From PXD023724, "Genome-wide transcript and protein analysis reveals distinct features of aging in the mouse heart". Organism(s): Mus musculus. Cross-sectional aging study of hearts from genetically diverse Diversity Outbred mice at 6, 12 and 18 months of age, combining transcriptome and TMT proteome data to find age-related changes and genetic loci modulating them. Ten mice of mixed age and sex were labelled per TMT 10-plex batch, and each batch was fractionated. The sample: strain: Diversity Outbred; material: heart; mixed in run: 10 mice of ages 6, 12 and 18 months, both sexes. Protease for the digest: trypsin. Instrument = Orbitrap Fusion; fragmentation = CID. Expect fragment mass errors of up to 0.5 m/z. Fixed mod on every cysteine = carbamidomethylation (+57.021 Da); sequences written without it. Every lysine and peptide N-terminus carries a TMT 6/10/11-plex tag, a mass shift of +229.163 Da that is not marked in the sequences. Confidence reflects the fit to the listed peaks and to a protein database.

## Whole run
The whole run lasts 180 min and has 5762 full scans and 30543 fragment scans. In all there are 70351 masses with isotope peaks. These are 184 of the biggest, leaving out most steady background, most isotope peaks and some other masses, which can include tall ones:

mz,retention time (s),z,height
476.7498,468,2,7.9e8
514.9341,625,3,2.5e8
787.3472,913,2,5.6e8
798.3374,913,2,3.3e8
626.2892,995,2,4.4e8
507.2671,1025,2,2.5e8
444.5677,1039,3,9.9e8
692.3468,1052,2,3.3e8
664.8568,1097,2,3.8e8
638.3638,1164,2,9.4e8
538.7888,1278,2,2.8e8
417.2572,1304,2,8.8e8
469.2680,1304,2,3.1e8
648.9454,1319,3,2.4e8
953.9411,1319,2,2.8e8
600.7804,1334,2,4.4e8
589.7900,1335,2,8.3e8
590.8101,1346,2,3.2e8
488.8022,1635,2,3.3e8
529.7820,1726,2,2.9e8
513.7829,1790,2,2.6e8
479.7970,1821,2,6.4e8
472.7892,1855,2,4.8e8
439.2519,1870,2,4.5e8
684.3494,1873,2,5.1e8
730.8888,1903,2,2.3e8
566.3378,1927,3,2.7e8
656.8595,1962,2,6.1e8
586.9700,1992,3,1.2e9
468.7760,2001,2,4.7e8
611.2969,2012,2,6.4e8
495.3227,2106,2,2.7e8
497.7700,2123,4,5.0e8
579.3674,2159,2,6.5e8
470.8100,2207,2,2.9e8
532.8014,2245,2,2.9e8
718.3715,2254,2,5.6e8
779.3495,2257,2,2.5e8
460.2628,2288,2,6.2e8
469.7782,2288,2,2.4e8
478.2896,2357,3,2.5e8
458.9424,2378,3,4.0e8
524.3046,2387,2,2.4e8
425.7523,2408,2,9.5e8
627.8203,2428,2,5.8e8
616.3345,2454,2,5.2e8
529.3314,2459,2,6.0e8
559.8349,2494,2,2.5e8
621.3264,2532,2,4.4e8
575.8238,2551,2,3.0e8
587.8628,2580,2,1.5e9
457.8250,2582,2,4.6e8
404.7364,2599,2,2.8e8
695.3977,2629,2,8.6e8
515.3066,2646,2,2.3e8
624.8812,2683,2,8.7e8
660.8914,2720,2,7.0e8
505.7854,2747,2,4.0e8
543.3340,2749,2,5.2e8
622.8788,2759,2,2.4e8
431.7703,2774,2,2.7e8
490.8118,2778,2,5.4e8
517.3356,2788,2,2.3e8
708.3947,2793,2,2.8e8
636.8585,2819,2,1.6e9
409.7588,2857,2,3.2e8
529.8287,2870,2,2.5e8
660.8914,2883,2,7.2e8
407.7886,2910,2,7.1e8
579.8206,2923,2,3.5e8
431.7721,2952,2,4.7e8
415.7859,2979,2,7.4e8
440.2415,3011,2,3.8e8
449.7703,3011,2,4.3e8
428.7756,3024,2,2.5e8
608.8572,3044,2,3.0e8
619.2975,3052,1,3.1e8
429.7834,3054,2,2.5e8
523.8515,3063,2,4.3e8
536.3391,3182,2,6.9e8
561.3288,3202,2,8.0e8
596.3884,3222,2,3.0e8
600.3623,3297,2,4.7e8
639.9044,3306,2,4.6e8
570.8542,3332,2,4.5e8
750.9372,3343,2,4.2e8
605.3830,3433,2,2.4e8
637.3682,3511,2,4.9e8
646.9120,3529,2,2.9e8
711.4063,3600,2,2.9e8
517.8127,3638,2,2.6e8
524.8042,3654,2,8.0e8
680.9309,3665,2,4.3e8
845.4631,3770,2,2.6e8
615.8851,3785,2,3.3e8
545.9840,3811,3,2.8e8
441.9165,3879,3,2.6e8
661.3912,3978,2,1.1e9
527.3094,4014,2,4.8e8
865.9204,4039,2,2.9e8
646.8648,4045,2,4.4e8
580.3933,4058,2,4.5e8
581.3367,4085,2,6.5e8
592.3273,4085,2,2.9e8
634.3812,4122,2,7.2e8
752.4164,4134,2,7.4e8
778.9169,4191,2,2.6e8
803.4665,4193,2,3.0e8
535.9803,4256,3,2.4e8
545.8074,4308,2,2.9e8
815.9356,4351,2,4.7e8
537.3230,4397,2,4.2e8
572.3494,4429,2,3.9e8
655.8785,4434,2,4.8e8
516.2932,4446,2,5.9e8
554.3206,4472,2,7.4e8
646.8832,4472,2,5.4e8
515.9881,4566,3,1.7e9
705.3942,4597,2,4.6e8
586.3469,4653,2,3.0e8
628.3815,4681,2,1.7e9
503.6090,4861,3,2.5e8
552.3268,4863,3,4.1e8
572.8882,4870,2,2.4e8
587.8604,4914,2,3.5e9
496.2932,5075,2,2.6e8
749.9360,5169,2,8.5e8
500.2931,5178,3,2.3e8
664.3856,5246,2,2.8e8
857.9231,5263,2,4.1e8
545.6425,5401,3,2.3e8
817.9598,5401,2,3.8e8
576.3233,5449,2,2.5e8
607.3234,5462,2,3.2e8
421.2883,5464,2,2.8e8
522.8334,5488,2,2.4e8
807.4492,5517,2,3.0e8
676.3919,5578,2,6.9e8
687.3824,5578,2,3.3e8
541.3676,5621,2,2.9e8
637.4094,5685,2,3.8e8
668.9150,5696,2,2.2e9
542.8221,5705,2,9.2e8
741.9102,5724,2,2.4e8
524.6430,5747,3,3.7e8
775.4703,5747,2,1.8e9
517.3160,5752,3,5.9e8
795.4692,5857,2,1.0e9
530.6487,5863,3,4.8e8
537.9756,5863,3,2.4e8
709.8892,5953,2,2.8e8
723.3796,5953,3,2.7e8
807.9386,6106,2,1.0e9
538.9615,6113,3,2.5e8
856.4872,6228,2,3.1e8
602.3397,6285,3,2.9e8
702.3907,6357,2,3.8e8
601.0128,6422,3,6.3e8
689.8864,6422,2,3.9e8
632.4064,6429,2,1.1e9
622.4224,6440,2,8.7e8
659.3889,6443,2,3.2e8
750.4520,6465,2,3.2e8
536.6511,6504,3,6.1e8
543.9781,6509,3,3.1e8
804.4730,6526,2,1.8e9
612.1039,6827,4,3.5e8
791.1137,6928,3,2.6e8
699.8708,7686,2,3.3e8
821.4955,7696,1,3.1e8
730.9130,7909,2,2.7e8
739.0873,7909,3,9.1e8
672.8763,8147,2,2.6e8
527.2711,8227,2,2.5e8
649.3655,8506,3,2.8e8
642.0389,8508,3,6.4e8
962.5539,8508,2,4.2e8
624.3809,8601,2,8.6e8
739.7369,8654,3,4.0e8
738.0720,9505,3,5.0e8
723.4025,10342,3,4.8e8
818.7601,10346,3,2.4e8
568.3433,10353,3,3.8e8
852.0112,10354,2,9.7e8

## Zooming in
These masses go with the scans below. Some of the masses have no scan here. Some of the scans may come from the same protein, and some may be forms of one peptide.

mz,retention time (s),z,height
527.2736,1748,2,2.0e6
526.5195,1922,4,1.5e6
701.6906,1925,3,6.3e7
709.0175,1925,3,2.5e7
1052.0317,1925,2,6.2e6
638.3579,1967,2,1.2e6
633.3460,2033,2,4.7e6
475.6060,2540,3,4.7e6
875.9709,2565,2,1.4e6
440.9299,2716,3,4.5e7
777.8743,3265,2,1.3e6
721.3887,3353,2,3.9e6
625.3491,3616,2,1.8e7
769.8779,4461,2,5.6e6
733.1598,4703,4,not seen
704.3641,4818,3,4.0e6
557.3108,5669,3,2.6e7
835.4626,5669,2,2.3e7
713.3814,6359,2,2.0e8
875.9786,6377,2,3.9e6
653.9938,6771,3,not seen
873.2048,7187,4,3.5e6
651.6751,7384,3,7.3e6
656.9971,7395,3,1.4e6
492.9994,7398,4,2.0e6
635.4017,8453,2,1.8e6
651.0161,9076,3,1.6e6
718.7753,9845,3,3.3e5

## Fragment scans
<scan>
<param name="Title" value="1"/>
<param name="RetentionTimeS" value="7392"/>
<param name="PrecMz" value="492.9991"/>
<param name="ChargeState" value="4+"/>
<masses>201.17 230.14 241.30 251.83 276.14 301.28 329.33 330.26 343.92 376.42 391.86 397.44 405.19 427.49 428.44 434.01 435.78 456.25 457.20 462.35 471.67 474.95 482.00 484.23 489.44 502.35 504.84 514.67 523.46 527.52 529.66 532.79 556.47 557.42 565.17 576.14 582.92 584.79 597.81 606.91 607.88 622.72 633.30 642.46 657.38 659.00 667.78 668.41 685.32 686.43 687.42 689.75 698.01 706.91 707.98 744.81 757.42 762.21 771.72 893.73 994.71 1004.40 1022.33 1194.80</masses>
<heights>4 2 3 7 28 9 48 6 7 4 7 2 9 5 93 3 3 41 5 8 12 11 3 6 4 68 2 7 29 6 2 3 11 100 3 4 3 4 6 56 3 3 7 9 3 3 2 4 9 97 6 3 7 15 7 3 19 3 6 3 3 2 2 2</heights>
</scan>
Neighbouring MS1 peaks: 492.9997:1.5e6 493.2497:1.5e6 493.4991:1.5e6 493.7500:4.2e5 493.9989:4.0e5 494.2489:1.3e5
Call: VVEEAPSIFLDPETR and a calcium ion in place of two protons (+37.947 Da), position not fixed by the fragments - high
From: Propionyl-CoA carboxylase alpha chain, mitochondrial (Pcca, Q91ZA3)
Ion assignments:
  557.42 b3
  686.43 b4
  428.44 b2
  502.35 y4
  606.91 y10++
  329.33 b1
  276.14 y2
  757.42 b5
  706.91 y12++
  471.67 b7++
  405.19 y3
  642.46 y11++
  301.28 a1
  462.35 b7-H2O++
  251.83 y4++
  687.42 b4 13C
  668.41 b4-H2O

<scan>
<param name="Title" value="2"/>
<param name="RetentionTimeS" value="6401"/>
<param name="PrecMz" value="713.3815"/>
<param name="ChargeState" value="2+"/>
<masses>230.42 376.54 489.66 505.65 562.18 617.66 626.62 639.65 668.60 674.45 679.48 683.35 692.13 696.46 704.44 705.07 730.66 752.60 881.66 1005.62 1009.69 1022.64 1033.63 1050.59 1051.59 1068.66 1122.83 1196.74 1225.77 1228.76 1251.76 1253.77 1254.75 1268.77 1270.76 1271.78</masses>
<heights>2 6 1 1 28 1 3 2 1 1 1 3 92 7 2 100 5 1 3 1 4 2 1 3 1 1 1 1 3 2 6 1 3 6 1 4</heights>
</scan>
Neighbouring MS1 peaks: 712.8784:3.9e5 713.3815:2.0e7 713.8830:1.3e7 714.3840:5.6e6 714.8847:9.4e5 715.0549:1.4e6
Call: no confident match

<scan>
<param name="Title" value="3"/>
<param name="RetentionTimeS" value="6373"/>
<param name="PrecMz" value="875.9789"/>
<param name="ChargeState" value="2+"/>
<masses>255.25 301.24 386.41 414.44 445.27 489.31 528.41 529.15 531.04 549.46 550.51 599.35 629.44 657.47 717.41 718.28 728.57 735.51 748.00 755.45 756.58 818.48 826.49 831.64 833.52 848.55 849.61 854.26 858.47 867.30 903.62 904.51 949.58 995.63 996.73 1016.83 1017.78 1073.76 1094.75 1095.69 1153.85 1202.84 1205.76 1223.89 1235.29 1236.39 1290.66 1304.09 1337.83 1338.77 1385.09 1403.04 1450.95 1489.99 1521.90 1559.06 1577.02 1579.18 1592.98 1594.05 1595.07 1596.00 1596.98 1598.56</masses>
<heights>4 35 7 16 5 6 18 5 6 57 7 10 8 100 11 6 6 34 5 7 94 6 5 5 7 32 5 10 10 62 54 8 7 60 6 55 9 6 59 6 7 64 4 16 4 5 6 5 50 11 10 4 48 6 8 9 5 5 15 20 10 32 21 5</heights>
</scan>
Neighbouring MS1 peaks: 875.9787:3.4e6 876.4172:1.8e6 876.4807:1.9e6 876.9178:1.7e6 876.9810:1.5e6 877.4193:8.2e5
Call: ALNEVFIGESLSSR - very high
From: NAD kinase 2, mitochondrial (Nadk2, Q8C5H8)
Ion assignments:
  657.47 b4
  756.58 b5
  1202.84 b9
  867.30 p-H2O++
  995.63 y9
  1094.75 y10
  549.46 y5
  1016.83 b7
  903.62 b6
  1337.83 y12
  1450.95 y13
  301.24 b1
  735.51 y7
  848.55 y8
  528.41 b3
  1223.89 y11
  414.44 b2
  1338.77 y12 13C
  1559.06 b13-H2O
  1017.78 b7 13C
  629.44 a4
  904.51 b6 13C
  386.41 a2
  550.51 y5 13C
  1073.76 b8
  996.73 y9 13C
  1095.69 y10 13C
  1489.99 b12
  728.57 a5
  1577.02 b13
  831.64 y8-NH3
  849.61 y8 13C
  1205.76 y11-H2O
  1403.04 b11

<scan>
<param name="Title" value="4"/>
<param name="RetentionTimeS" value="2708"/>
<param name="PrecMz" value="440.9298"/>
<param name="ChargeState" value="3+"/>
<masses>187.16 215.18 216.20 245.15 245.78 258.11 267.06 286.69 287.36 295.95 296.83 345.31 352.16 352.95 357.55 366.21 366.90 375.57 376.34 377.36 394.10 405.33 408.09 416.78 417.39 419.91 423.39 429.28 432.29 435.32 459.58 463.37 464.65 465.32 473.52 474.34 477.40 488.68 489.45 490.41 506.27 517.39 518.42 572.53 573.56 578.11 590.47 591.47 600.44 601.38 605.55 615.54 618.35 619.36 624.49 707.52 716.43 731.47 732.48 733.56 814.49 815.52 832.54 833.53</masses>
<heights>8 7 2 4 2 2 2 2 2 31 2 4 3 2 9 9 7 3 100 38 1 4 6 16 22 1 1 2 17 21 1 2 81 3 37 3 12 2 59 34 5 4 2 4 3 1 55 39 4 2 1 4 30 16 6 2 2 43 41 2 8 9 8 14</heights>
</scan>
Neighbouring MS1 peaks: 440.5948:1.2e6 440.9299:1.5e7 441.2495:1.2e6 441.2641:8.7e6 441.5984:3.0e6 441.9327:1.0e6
Call: DLDASTLK - very high
From: E3 ubiquitin ligase TRIM40 (Trim40, Q3UWA4)
Ion assignments:
  376.34 y1
  489.45 y2
  590.47 y3
  731.47 b5
  473.52 b7++
  295.95 y3++
  435.32 p-H2O+++
  432.29 y6++
  416.78 b6++
  357.55 b5-H2O++
  832.54 b6
  814.49 b6-H2O
  345.31 b1
  572.53 y3-H2O

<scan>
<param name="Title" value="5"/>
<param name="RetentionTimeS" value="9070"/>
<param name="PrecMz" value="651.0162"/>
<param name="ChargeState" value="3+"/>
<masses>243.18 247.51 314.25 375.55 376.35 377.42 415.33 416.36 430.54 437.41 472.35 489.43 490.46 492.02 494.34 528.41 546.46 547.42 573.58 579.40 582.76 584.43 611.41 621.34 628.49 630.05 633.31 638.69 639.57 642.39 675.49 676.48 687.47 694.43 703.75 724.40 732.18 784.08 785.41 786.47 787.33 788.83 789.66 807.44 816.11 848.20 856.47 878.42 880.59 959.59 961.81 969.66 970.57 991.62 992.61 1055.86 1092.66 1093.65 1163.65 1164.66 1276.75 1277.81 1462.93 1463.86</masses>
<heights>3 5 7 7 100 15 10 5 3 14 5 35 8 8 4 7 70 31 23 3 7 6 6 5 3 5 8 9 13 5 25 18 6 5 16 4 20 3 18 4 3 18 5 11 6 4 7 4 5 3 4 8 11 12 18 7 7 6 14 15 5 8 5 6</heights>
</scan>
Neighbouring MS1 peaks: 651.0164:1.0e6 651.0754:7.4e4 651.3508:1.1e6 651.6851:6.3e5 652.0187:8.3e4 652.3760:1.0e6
Call: WANMSSADALGLEK - high
From: Protein Mis18-alpha (Mis18a, Q9CZJ6)
Ion assignments:
  376.35 y1
  546.46 b8++
  489.43 b7++
  675.49 y4
  573.58 b9-H2O++ or a3
  788.83 b13++ or y5
  377.42 y1 13C
  1163.65 b9
  638.69 b10++
  1092.66 b8
  584.43 b3-NH3
  1093.65 b8 13C
  630.05 b10-H2O++
  1276.75 b10
  959.59 b7-H2O
  430.54 y6++

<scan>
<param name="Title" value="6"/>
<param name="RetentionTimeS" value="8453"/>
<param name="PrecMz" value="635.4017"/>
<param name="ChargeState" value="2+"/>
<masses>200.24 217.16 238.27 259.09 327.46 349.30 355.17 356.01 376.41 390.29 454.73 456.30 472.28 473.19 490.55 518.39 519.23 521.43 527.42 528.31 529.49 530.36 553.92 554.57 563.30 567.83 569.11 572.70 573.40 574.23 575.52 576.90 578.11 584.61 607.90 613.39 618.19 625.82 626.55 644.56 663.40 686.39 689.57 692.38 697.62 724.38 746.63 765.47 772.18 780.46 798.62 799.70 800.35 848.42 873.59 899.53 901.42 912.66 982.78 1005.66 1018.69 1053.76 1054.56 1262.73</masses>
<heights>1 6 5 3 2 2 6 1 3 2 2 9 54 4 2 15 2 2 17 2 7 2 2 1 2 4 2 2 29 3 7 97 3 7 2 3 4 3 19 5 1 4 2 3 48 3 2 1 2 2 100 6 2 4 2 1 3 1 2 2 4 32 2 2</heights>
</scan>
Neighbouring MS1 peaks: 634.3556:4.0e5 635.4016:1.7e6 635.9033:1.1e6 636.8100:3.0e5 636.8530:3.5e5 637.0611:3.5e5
Call: QLLLTPSAVV - very high
From: Unconventional myosin-Ic (Myo1c, Q9WTI7)
Ion assignments:
  798.62 b5
  472.28 y5
  697.62 b4
  1053.76 b8
  573.40 y6
  626.55 p-H2O++
  584.61 b3
  217.16 y2
  686.39 y7
  473.19 y5 13C
  574.23 y6 13C
  1054.56 b8 13C

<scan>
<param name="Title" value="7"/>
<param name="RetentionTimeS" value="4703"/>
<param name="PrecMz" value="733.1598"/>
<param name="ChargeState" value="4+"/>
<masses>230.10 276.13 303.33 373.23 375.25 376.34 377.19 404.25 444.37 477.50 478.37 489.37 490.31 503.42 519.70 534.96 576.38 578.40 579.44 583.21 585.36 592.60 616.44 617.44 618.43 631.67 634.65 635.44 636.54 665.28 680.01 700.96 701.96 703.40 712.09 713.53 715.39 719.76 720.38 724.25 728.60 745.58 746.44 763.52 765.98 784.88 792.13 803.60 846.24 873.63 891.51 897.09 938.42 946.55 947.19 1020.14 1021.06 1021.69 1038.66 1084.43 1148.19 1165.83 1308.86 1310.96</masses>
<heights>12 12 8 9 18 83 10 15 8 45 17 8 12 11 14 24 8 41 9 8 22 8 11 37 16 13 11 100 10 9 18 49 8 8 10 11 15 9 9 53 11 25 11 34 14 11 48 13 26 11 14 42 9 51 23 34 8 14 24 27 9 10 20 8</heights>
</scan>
Call: RNENLVITGNNQPIVFQQGTTK - very high
From: Beta-sarcoglycan (Sgcb, P82349)
Ion assignments:
  635.44 y4
  376.34 y1
  946.55 b15++
  792.13 b12++
  477.50 y2
  897.09 b14++
  578.40 y3
  617.44 y4-H2O
  763.52 y5
  1020.14 b16++
  1084.43 b17++
  1038.66 y7
  534.96 b7++
  585.36 b8++
  891.51 y6
  636.54 y4 13C
  377.19 y1 13C
  579.44 y3 13C
  1148.19 b18++
  576.38 b8-H2O++

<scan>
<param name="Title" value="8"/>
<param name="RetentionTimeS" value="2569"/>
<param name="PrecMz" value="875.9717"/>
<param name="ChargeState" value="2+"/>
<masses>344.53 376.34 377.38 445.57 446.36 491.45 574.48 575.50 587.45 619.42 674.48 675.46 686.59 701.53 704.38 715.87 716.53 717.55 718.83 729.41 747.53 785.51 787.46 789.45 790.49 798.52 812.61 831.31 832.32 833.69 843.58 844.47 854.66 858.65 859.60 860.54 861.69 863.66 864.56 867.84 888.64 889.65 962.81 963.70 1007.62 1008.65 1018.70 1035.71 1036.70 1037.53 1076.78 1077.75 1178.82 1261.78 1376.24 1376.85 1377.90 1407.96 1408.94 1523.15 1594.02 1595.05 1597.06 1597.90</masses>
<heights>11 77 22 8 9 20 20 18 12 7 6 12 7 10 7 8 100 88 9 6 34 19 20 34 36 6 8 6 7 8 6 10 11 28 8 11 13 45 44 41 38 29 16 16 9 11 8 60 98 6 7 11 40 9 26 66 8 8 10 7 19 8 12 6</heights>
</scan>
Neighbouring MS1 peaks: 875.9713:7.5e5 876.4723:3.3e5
Call: NTETNVFPQDK - very high
From: Leukemia inhibitory factor receptor (Lifr, P42703)
Ion assignments:
  716.53 y4
  376.34 y1
  1035.71 b7
  863.66 y5
  888.64 b6
  789.45 b5
  377.38 y1 13C
  574.48 b3
  491.45 y2
  962.81 y6
  675.46 b4
  344.53 b1
  1018.70 b7-NH3
  1407.96 y10
  445.57 b2
  1076.78 y7
  704.38 y10++
  619.42 y3

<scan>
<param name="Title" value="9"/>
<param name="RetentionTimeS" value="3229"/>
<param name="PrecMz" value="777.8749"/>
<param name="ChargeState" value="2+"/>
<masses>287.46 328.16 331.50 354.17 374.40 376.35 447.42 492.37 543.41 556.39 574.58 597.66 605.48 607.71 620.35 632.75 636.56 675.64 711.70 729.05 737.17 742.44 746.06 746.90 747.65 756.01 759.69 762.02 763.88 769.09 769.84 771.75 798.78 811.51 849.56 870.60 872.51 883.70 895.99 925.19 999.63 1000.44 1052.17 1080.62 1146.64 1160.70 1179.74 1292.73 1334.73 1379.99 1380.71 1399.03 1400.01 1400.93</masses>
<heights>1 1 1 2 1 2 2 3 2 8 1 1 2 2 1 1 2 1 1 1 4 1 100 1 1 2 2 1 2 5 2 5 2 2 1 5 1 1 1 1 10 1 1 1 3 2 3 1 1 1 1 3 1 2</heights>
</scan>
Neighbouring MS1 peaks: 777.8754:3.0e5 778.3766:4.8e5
Call: TNYYVEFSM[Oxidation]R - high
From: Histidine-rich glycoprotein (Hrg, Q9ESB3)
Ion assignments:
  999.63 b6
  556.39 y4
  769.09 p-H2O++
  870.60 b5
  1146.64 b7
  1000.44 b6 13C

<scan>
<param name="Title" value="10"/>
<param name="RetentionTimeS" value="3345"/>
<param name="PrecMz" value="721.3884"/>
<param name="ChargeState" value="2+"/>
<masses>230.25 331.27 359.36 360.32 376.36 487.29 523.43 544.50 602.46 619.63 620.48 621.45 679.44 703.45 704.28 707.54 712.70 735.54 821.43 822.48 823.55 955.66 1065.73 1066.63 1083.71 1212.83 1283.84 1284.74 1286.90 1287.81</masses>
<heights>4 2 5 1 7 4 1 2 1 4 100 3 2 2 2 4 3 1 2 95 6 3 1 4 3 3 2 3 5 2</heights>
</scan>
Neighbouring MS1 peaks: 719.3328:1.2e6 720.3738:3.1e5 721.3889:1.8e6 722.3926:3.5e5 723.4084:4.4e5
Call: EQGYDPFK - very high
From: Nucleotide triphosphate diphosphatase NUDT15 (Nudt15, Q8BG93)
Ion assignments:
  620.48 y3
  822.48 b5
  376.36 y1
  823.55 b5 13C
  707.54 b4
  487.29 b2
  621.45 y3 13C
  955.66 y6
  712.70 p-H2O++
  1083.71 y7
  544.50 b3
  331.27 a1
  735.54 y4
  1065.73 y7-H2O
  523.43 y2

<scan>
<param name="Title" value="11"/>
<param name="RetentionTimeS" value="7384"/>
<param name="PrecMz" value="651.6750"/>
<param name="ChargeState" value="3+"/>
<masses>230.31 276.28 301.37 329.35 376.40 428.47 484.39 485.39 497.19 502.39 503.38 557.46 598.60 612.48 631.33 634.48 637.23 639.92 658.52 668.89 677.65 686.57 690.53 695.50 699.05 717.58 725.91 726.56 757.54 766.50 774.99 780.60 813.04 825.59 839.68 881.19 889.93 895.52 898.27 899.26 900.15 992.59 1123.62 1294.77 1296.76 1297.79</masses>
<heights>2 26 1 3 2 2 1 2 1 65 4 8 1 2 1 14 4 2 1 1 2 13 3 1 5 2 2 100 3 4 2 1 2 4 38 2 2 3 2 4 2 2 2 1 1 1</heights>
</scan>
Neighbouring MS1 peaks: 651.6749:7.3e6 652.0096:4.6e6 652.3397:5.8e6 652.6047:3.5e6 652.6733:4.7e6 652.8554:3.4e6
Against scan 1, this peptide measures about 15.96 Da lighter. The peaks in common include that scan's b1, b3, b4, b5, y2 and y4. Moved by the same mass, divided by the ion's charge: scan 1's y11++ to 634.48, y12++ to 699.05.
Call: VVEEAPSIFLDPETR and a sodium ion in place of a proton (+21.982 Da), position not fixed by the fragments - high
From: Propionyl-CoA carboxylase alpha chain, mitochondrial (Pcca, Q91ZA3)
Ion assignments:
  726.56 b11++
  502.39 y4
  839.68 b13++
  276.28 y2
  634.48 y11++
  686.57 b4
  557.46 b3
  699.05 y12++
  503.38 y4 13C
  757.54 b5
  329.35 b1
  889.93 b14++
  774.99 b12++
  813.04 y14++

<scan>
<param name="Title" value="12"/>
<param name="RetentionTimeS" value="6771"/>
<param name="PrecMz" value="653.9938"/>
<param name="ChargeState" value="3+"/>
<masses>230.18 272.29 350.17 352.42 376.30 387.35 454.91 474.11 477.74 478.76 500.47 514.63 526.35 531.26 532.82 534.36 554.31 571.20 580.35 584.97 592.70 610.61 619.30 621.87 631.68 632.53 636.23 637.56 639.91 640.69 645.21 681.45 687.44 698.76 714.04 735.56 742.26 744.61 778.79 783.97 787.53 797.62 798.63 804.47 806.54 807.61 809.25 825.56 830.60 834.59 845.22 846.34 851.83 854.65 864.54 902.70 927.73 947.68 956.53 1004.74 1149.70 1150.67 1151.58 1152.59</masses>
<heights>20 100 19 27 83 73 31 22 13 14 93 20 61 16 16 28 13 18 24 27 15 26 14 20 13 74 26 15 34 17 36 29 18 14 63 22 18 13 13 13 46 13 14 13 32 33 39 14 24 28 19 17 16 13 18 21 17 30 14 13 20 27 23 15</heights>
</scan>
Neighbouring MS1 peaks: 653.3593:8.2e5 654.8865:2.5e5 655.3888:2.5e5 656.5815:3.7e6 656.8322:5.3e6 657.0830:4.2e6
Call: TSITSDIGM[Oxidation]QFFDPR - very high
From: Beta-sarcoglycan (Sgcb, P82349)
Ion assignments:
  272.29 y2
  632.53 b4
  387.35 y3
  714.04 b11++
  787.53 b12++
  806.54 a6 or y14-H2O++
  947.68 b7
  681.45 y5
  534.36 y4
  834.59 b6
  845.22 b13++
  956.53 y7
  478.76 y7++
  631.68 b10-H2O++
  1004.74 b8

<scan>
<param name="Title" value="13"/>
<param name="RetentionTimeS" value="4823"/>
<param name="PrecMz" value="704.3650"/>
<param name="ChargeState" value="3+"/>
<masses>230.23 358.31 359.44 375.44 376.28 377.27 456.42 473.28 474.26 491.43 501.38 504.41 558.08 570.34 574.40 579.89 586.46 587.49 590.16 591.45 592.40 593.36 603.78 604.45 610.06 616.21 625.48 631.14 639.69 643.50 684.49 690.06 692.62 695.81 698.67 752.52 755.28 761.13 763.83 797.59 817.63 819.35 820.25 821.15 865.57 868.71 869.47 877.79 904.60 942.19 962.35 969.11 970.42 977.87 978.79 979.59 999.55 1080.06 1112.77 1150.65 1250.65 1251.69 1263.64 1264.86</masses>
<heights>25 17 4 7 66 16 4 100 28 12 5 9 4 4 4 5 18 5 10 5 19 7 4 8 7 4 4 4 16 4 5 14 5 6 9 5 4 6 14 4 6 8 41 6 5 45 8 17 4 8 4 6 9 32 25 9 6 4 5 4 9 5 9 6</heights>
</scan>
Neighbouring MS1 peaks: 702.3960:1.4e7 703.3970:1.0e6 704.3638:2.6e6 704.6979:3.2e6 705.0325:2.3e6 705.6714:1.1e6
Call: QDLPNAMNAAEITDK with a sodium ion in place of a proton (+21.982 Da); the site is not settled - high
From: ADP-ribosylation factor 1 (Arf1, P84078) (or a close relative)
Ion assignments:
  473.28 b2
  376.28 y1
  868.71 b14++ or b6
  820.25 y13++
  474.26 b2 13C
  586.46 b3
  877.79 y14++
  358.31 b1
  377.27 y1 13C
  763.83 y12++
  698.67 p-H2O+++
  999.55 b7
  587.49 b3 13C
  1112.77 y8
  797.59 b5
  359.44 b1 13C

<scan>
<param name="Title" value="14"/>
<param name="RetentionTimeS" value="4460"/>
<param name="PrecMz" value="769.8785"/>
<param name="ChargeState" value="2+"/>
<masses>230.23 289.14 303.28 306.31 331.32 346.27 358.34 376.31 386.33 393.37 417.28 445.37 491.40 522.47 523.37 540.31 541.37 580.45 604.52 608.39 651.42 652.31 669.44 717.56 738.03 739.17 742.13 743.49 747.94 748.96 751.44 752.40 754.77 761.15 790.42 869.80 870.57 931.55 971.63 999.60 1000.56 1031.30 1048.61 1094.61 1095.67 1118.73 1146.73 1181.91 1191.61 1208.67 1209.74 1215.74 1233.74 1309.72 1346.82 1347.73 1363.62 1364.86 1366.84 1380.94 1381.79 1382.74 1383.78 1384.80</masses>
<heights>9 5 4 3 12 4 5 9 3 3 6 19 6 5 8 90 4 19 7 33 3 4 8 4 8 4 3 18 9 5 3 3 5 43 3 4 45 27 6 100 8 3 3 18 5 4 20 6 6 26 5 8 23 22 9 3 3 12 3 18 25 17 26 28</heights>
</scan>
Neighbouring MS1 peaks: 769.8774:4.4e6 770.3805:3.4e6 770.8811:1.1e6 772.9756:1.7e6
Relative to scan 9, this peptide measures about 15.99 Da lighter. The peaks in common include that scan's b5, b6 and b7. Shifted by that mass: scan 9's y4 to 540.31.
Call: TNYYVEFSMR - very high
From: Histidine-rich glycoprotein (Hrg, Q9ESB3)
Ion assignments:
  999.60 b6
  540.31 y4
  870.57 b5
  761.15 p-H2O++
  608.39 b3
  931.55 y7
  1208.67 y9
  1233.74 b8
  1146.73 b7
  445.37 b2
  580.45 a3
  743.49 a4
  1094.61 y8
  1364.86 b9
  331.32 b1
  1346.82 b9-H2O
  376.31 y3-NH3
  669.44 y5
  1000.56 b6 13C
  1215.74 b8-H2O
  523.37 y4-NH3
  971.63 a6
  1191.61 y9-NH3
  417.28 a2
  1209.74 y9 13C
  1095.67 y8 13C
  289.14 y2-NH3
  652.31 y5-NH3
  1118.73 a7
  541.37 y4 13C
  303.28 a1
  393.37 y3
  751.44 y6-NH3
  651.42 y5-H2O
  306.31 y2

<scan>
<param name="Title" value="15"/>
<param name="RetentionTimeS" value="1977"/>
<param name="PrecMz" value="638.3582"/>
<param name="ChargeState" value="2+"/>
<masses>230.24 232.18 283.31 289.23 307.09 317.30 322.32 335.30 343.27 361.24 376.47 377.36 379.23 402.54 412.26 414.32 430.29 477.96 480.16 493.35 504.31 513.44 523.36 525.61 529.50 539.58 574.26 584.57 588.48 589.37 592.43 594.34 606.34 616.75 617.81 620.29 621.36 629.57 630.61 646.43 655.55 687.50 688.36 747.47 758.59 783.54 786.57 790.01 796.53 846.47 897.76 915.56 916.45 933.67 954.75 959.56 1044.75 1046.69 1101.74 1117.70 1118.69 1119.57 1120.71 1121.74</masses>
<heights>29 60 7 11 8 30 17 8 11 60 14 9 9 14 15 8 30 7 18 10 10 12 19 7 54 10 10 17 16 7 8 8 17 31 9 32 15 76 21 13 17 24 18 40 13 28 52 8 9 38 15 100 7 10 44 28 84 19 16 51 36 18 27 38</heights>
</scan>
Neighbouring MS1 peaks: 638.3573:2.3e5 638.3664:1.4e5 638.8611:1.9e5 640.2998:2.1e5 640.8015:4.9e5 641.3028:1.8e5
Call: SIVTGVEEGR - very high
From: Sodium/potassium-transporting ATPase subunit alpha-1 (Atp1a1, Q8VDN2) (or a close relative)
Ion assignments:
  915.56 b7
  1044.75 b8
  629.57 p-H2O++
  361.24 y3
  232.18 y2
  529.50 b3
  786.57 b6
  747.47 y7
  846.47 y8
  430.29 b2
  317.30 b1
  959.56 y9
  687.50 b5
  1101.74 b9
  412.26 b2-H2O
  646.43 y6
  758.59 a6
  289.23 a1
  343.27 y3-H2O
  916.45 b7 13C

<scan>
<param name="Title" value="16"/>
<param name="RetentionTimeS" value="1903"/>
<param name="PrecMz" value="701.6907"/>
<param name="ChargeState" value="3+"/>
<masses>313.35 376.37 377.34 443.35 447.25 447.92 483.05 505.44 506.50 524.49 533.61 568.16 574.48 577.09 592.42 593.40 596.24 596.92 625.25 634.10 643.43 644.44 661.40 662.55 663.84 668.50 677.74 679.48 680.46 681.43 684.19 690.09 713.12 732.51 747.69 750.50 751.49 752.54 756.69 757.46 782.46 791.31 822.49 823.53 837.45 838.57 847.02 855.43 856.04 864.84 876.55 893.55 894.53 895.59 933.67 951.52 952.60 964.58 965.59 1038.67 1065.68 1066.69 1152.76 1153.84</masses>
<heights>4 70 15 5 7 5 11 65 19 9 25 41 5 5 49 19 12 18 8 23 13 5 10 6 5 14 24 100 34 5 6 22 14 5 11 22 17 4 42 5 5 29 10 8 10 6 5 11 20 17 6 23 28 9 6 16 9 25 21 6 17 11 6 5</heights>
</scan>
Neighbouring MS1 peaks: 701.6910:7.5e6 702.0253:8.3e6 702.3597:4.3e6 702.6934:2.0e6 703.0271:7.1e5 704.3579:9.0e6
Call: GTSFEAAATSGGSASSEK - very high
From: Electron transfer flavoprotein subunit alpha, mitochondrial (Etfa, Q99LC5)
Ion assignments:
  679.48 y4
  376.37 y1
  505.44 y2
  592.42 y3
  756.69 b15++
  568.16 b10-H2O++
  680.46 y4 13C
  894.53 y7
  964.58 b8
  533.61 b9++
  677.74 b13++
  893.55 b7
  634.10 b12++
  750.50 y5
  593.40 y3 13C
  506.50 y2 13C
  1065.68 b9
  951.52 y8
  377.34 y1 13C
  713.12 b14++
  855.43 b17-H2O++
  1066.69 b9 13C
  837.45 y6
  822.49 b6
  952.60 y8 13C
  895.59 y7 13C
  524.49 b9-H2O++
  838.57 y6 13C
  1152.76 b10
  1038.67 y9
  447.92 y7++
  574.48 y3-H2O
  577.09 b10++
  1153.84 b10 13C

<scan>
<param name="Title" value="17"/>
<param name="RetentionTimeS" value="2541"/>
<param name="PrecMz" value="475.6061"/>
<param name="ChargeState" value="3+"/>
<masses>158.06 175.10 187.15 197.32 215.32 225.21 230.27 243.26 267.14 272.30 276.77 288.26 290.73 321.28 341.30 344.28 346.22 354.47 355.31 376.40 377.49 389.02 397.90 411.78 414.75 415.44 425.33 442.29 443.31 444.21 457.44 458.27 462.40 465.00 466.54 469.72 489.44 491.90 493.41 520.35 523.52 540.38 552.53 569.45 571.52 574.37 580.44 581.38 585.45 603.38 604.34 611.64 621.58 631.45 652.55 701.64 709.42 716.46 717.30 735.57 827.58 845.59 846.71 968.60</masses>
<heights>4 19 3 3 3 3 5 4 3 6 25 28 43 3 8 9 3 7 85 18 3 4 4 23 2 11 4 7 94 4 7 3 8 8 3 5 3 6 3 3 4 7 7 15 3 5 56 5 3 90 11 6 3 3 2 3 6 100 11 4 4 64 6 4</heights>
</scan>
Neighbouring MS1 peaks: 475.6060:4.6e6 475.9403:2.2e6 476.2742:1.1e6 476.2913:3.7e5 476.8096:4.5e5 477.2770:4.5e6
Call: NVHEIIDSLR - low; NVEHIIDSLR - very low
These differ by one swap of neighbours.
Ion assignments under the best match:
  716.46 y6
  443.31 b2
  603.38 y5
  355.31 b4++
  845.59 y7
  580.44 b3
  290.73 b3++
  288.26 y2
  411.78 b5++
  175.10 y1
  569.45 b8++
  717.30 y6 13C
  604.34 y5 13C
  344.28 b1
  491.90 y8++
  709.42 b4
  846.71 y7 13C
  581.38 b3 13C
  444.21 b2 13C
  425.33 b2-H2O

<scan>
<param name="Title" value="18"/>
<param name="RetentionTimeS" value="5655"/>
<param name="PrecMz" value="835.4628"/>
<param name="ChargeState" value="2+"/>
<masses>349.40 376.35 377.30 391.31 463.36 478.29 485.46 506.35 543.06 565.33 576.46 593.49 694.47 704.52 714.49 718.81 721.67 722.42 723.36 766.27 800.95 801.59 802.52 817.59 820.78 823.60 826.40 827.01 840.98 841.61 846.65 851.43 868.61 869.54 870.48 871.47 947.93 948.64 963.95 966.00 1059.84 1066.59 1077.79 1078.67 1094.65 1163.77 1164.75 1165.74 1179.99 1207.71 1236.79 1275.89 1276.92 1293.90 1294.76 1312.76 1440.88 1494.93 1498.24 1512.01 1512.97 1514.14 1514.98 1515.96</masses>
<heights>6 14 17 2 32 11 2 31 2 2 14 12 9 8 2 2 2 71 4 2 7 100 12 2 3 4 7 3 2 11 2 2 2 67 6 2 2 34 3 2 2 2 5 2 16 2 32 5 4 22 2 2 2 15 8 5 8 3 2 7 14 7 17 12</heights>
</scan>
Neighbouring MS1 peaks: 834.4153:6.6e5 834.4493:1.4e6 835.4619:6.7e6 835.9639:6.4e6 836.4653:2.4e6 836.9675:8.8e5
Call: FESEFPQISK - very high
From: Histidine-rich glycoprotein (Hrg, Q9ESB3)
Ion assignments:
  801.59 y5
  722.42 b4
  869.54 b5
  948.64 y6
  1164.75 y8
  463.36 y2
  506.35 b2
  1207.71 b8
  377.30 b1
  1094.65 b7
  1293.90 y9
  576.46 y3
  376.35 y1
  593.49 b3
  802.52 y5 13C
  478.29 a2
  694.47 a4
  1294.76 b9
  704.52 y4
  870.48 b5 13C
  349.40 a1
  1077.79 y7
  1165.74 y8 13C
  723.36 b4 13C
  851.43 b5-H2O
  565.33 a3
  1275.89 y9-H2O
  1078.67 y7 13C
  1276.92 y9-H2O 13C

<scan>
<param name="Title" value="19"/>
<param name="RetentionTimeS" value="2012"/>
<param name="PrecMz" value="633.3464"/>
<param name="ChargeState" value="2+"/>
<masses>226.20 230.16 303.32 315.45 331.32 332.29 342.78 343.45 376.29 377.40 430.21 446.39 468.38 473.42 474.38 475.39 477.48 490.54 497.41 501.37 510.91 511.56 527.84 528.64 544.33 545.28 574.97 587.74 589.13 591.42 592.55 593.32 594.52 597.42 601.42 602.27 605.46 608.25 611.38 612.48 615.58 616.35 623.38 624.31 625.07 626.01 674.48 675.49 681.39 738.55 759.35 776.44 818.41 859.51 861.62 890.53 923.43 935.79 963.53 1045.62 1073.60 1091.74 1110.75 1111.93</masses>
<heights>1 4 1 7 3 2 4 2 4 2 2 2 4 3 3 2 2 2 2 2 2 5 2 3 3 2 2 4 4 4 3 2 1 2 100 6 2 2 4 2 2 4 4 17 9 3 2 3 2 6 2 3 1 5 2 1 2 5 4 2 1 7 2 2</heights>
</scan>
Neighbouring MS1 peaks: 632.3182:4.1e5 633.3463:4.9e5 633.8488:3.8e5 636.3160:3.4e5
Call: IM[Oxidation]TFPQQR - very high
From: sn-1-specific diacylglycerol lipase ABHD11 (Abhd11, Q8K4F5)
Ion assignments:
  624.31 p-H2O++
  1091.74 b7
  315.45 a1
  738.55 b4
  591.42 b3
  963.53 b6
  776.44 y6
  675.49 y5

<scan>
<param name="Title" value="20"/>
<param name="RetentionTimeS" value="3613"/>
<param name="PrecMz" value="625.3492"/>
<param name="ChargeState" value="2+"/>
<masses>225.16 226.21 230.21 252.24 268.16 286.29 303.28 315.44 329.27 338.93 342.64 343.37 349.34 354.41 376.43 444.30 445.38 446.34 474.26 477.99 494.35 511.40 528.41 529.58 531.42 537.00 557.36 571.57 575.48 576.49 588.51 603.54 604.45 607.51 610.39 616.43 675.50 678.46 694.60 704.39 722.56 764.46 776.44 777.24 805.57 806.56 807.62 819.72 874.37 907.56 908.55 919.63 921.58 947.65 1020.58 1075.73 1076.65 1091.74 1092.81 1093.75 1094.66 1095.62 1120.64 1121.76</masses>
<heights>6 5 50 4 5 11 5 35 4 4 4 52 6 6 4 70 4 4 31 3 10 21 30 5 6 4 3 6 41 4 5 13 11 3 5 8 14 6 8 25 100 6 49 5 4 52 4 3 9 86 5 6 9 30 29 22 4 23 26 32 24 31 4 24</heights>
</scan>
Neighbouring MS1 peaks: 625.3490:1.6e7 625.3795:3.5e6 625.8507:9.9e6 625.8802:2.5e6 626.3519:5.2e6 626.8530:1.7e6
Against scan 19, the neutral mass is about 15.99 Da lighter. Shared peaks include that scan's y5 and y6. Moved by the same mass: that scan's b3 to 575.48, b4 to 722.56, b6 to 947.65, b7 to 1075.73.
Call: IMTFPQQR - very high
From: sn-1-specific diacylglycerol lipase ABHD11 (Abhd11, Q8K4F5)
Ion assignments:
  722.56 b4
  907.56 y7
  343.37 b1
  776.44 y6
  575.48 b3
  315.44 a1
  474.26 b2
  528.41 y4
  947.65 b6
  1075.73 b7
  511.40 y4-NH3
  675.50 y5
  286.29 y2-NH3
  694.60 a4
  616.43 p-H2O++
  919.63 a6
  529.58 y4 13C
  908.55 y7 13C
  303.28 y2
  1076.65 b7 13C
  446.34 a2
  576.49 b3 13C
  557.36 b3-H2O
  819.72 b5

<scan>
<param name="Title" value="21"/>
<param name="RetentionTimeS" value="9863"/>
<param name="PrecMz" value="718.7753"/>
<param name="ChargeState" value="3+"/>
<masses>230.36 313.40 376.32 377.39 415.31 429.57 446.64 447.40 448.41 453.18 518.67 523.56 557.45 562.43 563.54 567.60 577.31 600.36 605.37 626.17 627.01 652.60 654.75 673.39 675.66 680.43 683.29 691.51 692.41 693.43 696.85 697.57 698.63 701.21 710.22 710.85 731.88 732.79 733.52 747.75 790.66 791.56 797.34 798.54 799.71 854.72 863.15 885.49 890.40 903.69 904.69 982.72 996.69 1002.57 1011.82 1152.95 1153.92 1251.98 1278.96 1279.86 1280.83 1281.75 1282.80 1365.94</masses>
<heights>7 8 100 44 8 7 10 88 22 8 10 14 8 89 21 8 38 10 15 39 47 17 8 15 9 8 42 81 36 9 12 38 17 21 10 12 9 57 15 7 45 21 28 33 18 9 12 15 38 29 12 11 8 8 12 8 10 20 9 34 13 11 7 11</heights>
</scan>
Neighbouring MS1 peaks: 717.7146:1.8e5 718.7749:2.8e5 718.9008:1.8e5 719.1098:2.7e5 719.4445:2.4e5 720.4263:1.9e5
Call: QLLLTPSAVVIVEDAK - very high
From: Unconventional myosin-Ic (Myo1c, Q9WTI7)
Ion assignments:
  376.32 y1
  562.43 y3
  447.40 y2
  691.51 y4
  732.79 b12++
  790.66 y5
  683.29 b11++
  577.31 b9++
  890.40 b15++
  697.57 b4
  692.41 y4 13C
  798.54 b5
  903.69 y6
  797.34 b13++
  448.41 y2 13C
  563.54 y3 13C
  791.56 y5 13C
  1251.98 b10
  799.71 b5 13C
  698.63 b4 13C
  904.69 y6 13C
  982.72 b7
  854.72 b14++
  1152.95 b9
  1002.57 y7

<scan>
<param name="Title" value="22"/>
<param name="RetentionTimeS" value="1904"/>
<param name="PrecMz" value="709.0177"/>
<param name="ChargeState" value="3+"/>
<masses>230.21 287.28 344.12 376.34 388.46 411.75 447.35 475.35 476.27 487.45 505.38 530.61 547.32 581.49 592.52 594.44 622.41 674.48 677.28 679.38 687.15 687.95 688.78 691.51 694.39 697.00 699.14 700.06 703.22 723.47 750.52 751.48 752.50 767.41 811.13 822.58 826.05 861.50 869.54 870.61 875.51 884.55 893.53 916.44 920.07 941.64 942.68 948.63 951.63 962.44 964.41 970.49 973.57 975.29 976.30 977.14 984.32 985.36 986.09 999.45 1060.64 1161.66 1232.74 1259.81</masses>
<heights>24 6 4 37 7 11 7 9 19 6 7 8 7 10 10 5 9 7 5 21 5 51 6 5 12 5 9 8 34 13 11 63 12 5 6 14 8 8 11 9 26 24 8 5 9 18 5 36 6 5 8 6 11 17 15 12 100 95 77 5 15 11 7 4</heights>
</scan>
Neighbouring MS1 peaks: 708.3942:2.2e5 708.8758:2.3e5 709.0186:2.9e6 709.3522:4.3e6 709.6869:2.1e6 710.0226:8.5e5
Call: unknown

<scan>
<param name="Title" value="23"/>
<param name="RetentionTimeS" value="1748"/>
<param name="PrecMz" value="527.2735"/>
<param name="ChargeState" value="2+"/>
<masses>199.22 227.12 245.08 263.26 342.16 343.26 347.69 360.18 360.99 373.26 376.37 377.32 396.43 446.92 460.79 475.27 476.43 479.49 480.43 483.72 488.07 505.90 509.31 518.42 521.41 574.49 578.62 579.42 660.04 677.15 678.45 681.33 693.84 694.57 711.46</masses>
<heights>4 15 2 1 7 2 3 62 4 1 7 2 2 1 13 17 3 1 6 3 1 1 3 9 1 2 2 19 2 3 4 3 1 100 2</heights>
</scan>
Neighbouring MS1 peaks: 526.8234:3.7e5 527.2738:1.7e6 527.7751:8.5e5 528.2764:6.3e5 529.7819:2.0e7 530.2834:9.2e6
Call: IHVDEDP - moderate
From: Zinc finger protein 354A (Znf354a, Q61751), if the peptide is right
Ion assignments:
  694.57 b4
  360.18 y3
  579.42 b3
  475.27 y4
  460.79 b6-H2O++
  518.42 p-H2O++
  342.16 y3-H2O
  480.43 b2
  360.99 y3 13C
  476.43 y4 13C

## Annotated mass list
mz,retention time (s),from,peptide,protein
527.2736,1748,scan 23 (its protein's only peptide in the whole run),IHVDEDP (uncertain),"Znf354a, if the peptide is right (rests on one peptide)"
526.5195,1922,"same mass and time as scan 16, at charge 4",GTSFEAAATSGGSASSEK,Etfa
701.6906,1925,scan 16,GTSFEAAATSGGSASSEK,Etfa
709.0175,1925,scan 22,not assigned,-
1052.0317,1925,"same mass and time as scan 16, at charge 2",GTSFEAAATSGGSASSEK,Etfa
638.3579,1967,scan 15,SIVTGVEEGR,Atp1a1 (or a close relative)
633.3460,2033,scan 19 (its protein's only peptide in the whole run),IM[Oxidation]TFPQQR,Abhd11 (rests on one peptide)
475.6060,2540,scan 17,NVHEIIDSLR (only a guess),-
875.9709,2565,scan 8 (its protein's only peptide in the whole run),NTETNVFPQDK,Lifr (rests on one peptide)
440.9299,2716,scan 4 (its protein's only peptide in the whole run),DLDASTLK,Trim40 (rests on one peptide)
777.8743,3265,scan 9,TNYYVEFSM[Oxidation]R,Hrg
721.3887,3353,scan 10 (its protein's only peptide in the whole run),EQGYDPFK,Nudt15 (rests on one peptide)
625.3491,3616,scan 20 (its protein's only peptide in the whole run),IMTFPQQR,Abhd11 (rests on one peptide)
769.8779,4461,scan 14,TNYYVEFSMR,Hrg
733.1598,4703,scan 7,RNENLVITGNNQPIVFQQGTTK,Sgcb
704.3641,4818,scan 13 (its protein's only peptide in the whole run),QDLPNAMNAAEITDK with a sodium ion in place of a proton (+21.982 Da); the site is not settled,Arf1 (or a close relative) (rests on one peptide)
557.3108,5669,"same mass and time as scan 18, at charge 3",FESEFPQISK,Hrg
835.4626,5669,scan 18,FESEFPQISK,Hrg
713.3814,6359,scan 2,not assigned,-
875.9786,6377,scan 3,ALNEVFIGESLSSR,Nadk2
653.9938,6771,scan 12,TSITSDIGM[Oxidation]QFFDPR,Sgcb
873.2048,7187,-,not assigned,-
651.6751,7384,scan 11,"VVEEAPSIFLDPETR plus a sodium ion in place of a proton (+21.982 Da), site not determined",Pcca
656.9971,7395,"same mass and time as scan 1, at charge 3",VVEEAPSIFLDPETR with a calcium ion in place of two protons (+37.947 Da); the site is not settled,Pcca
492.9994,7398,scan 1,VVEEAPSIFLDPETR with a calcium ion in place of two protons (+37.947 Da); the site is not settled,Pcca
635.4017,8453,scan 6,QLLLTPSAVV,Myo1c
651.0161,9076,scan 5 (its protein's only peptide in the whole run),WANMSSADALGLEK,Mis18a (rests on one peptide)
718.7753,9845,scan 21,QLLLTPSAVVIVEDAK,Myo1c

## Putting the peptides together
- Scans 6 and 21: 2 peptides of Unconventional myosin-Ic (Myo1c, Q9WTI7). These scans cover residues 939-954 of its 1063 residues.
- Scans 7 and 12: 2 peptides of Beta-sarcoglycan (Sgcb, P82349). These scans cover residues 133-154 and 162-176 of its 320 residues.
- Scans 9, 14 and 18: 2 peptides of Histidine-rich glycoprotein (Hrg, Q9ESB3). These scans cover residues 190-199 and 508-517 of its 525 residues.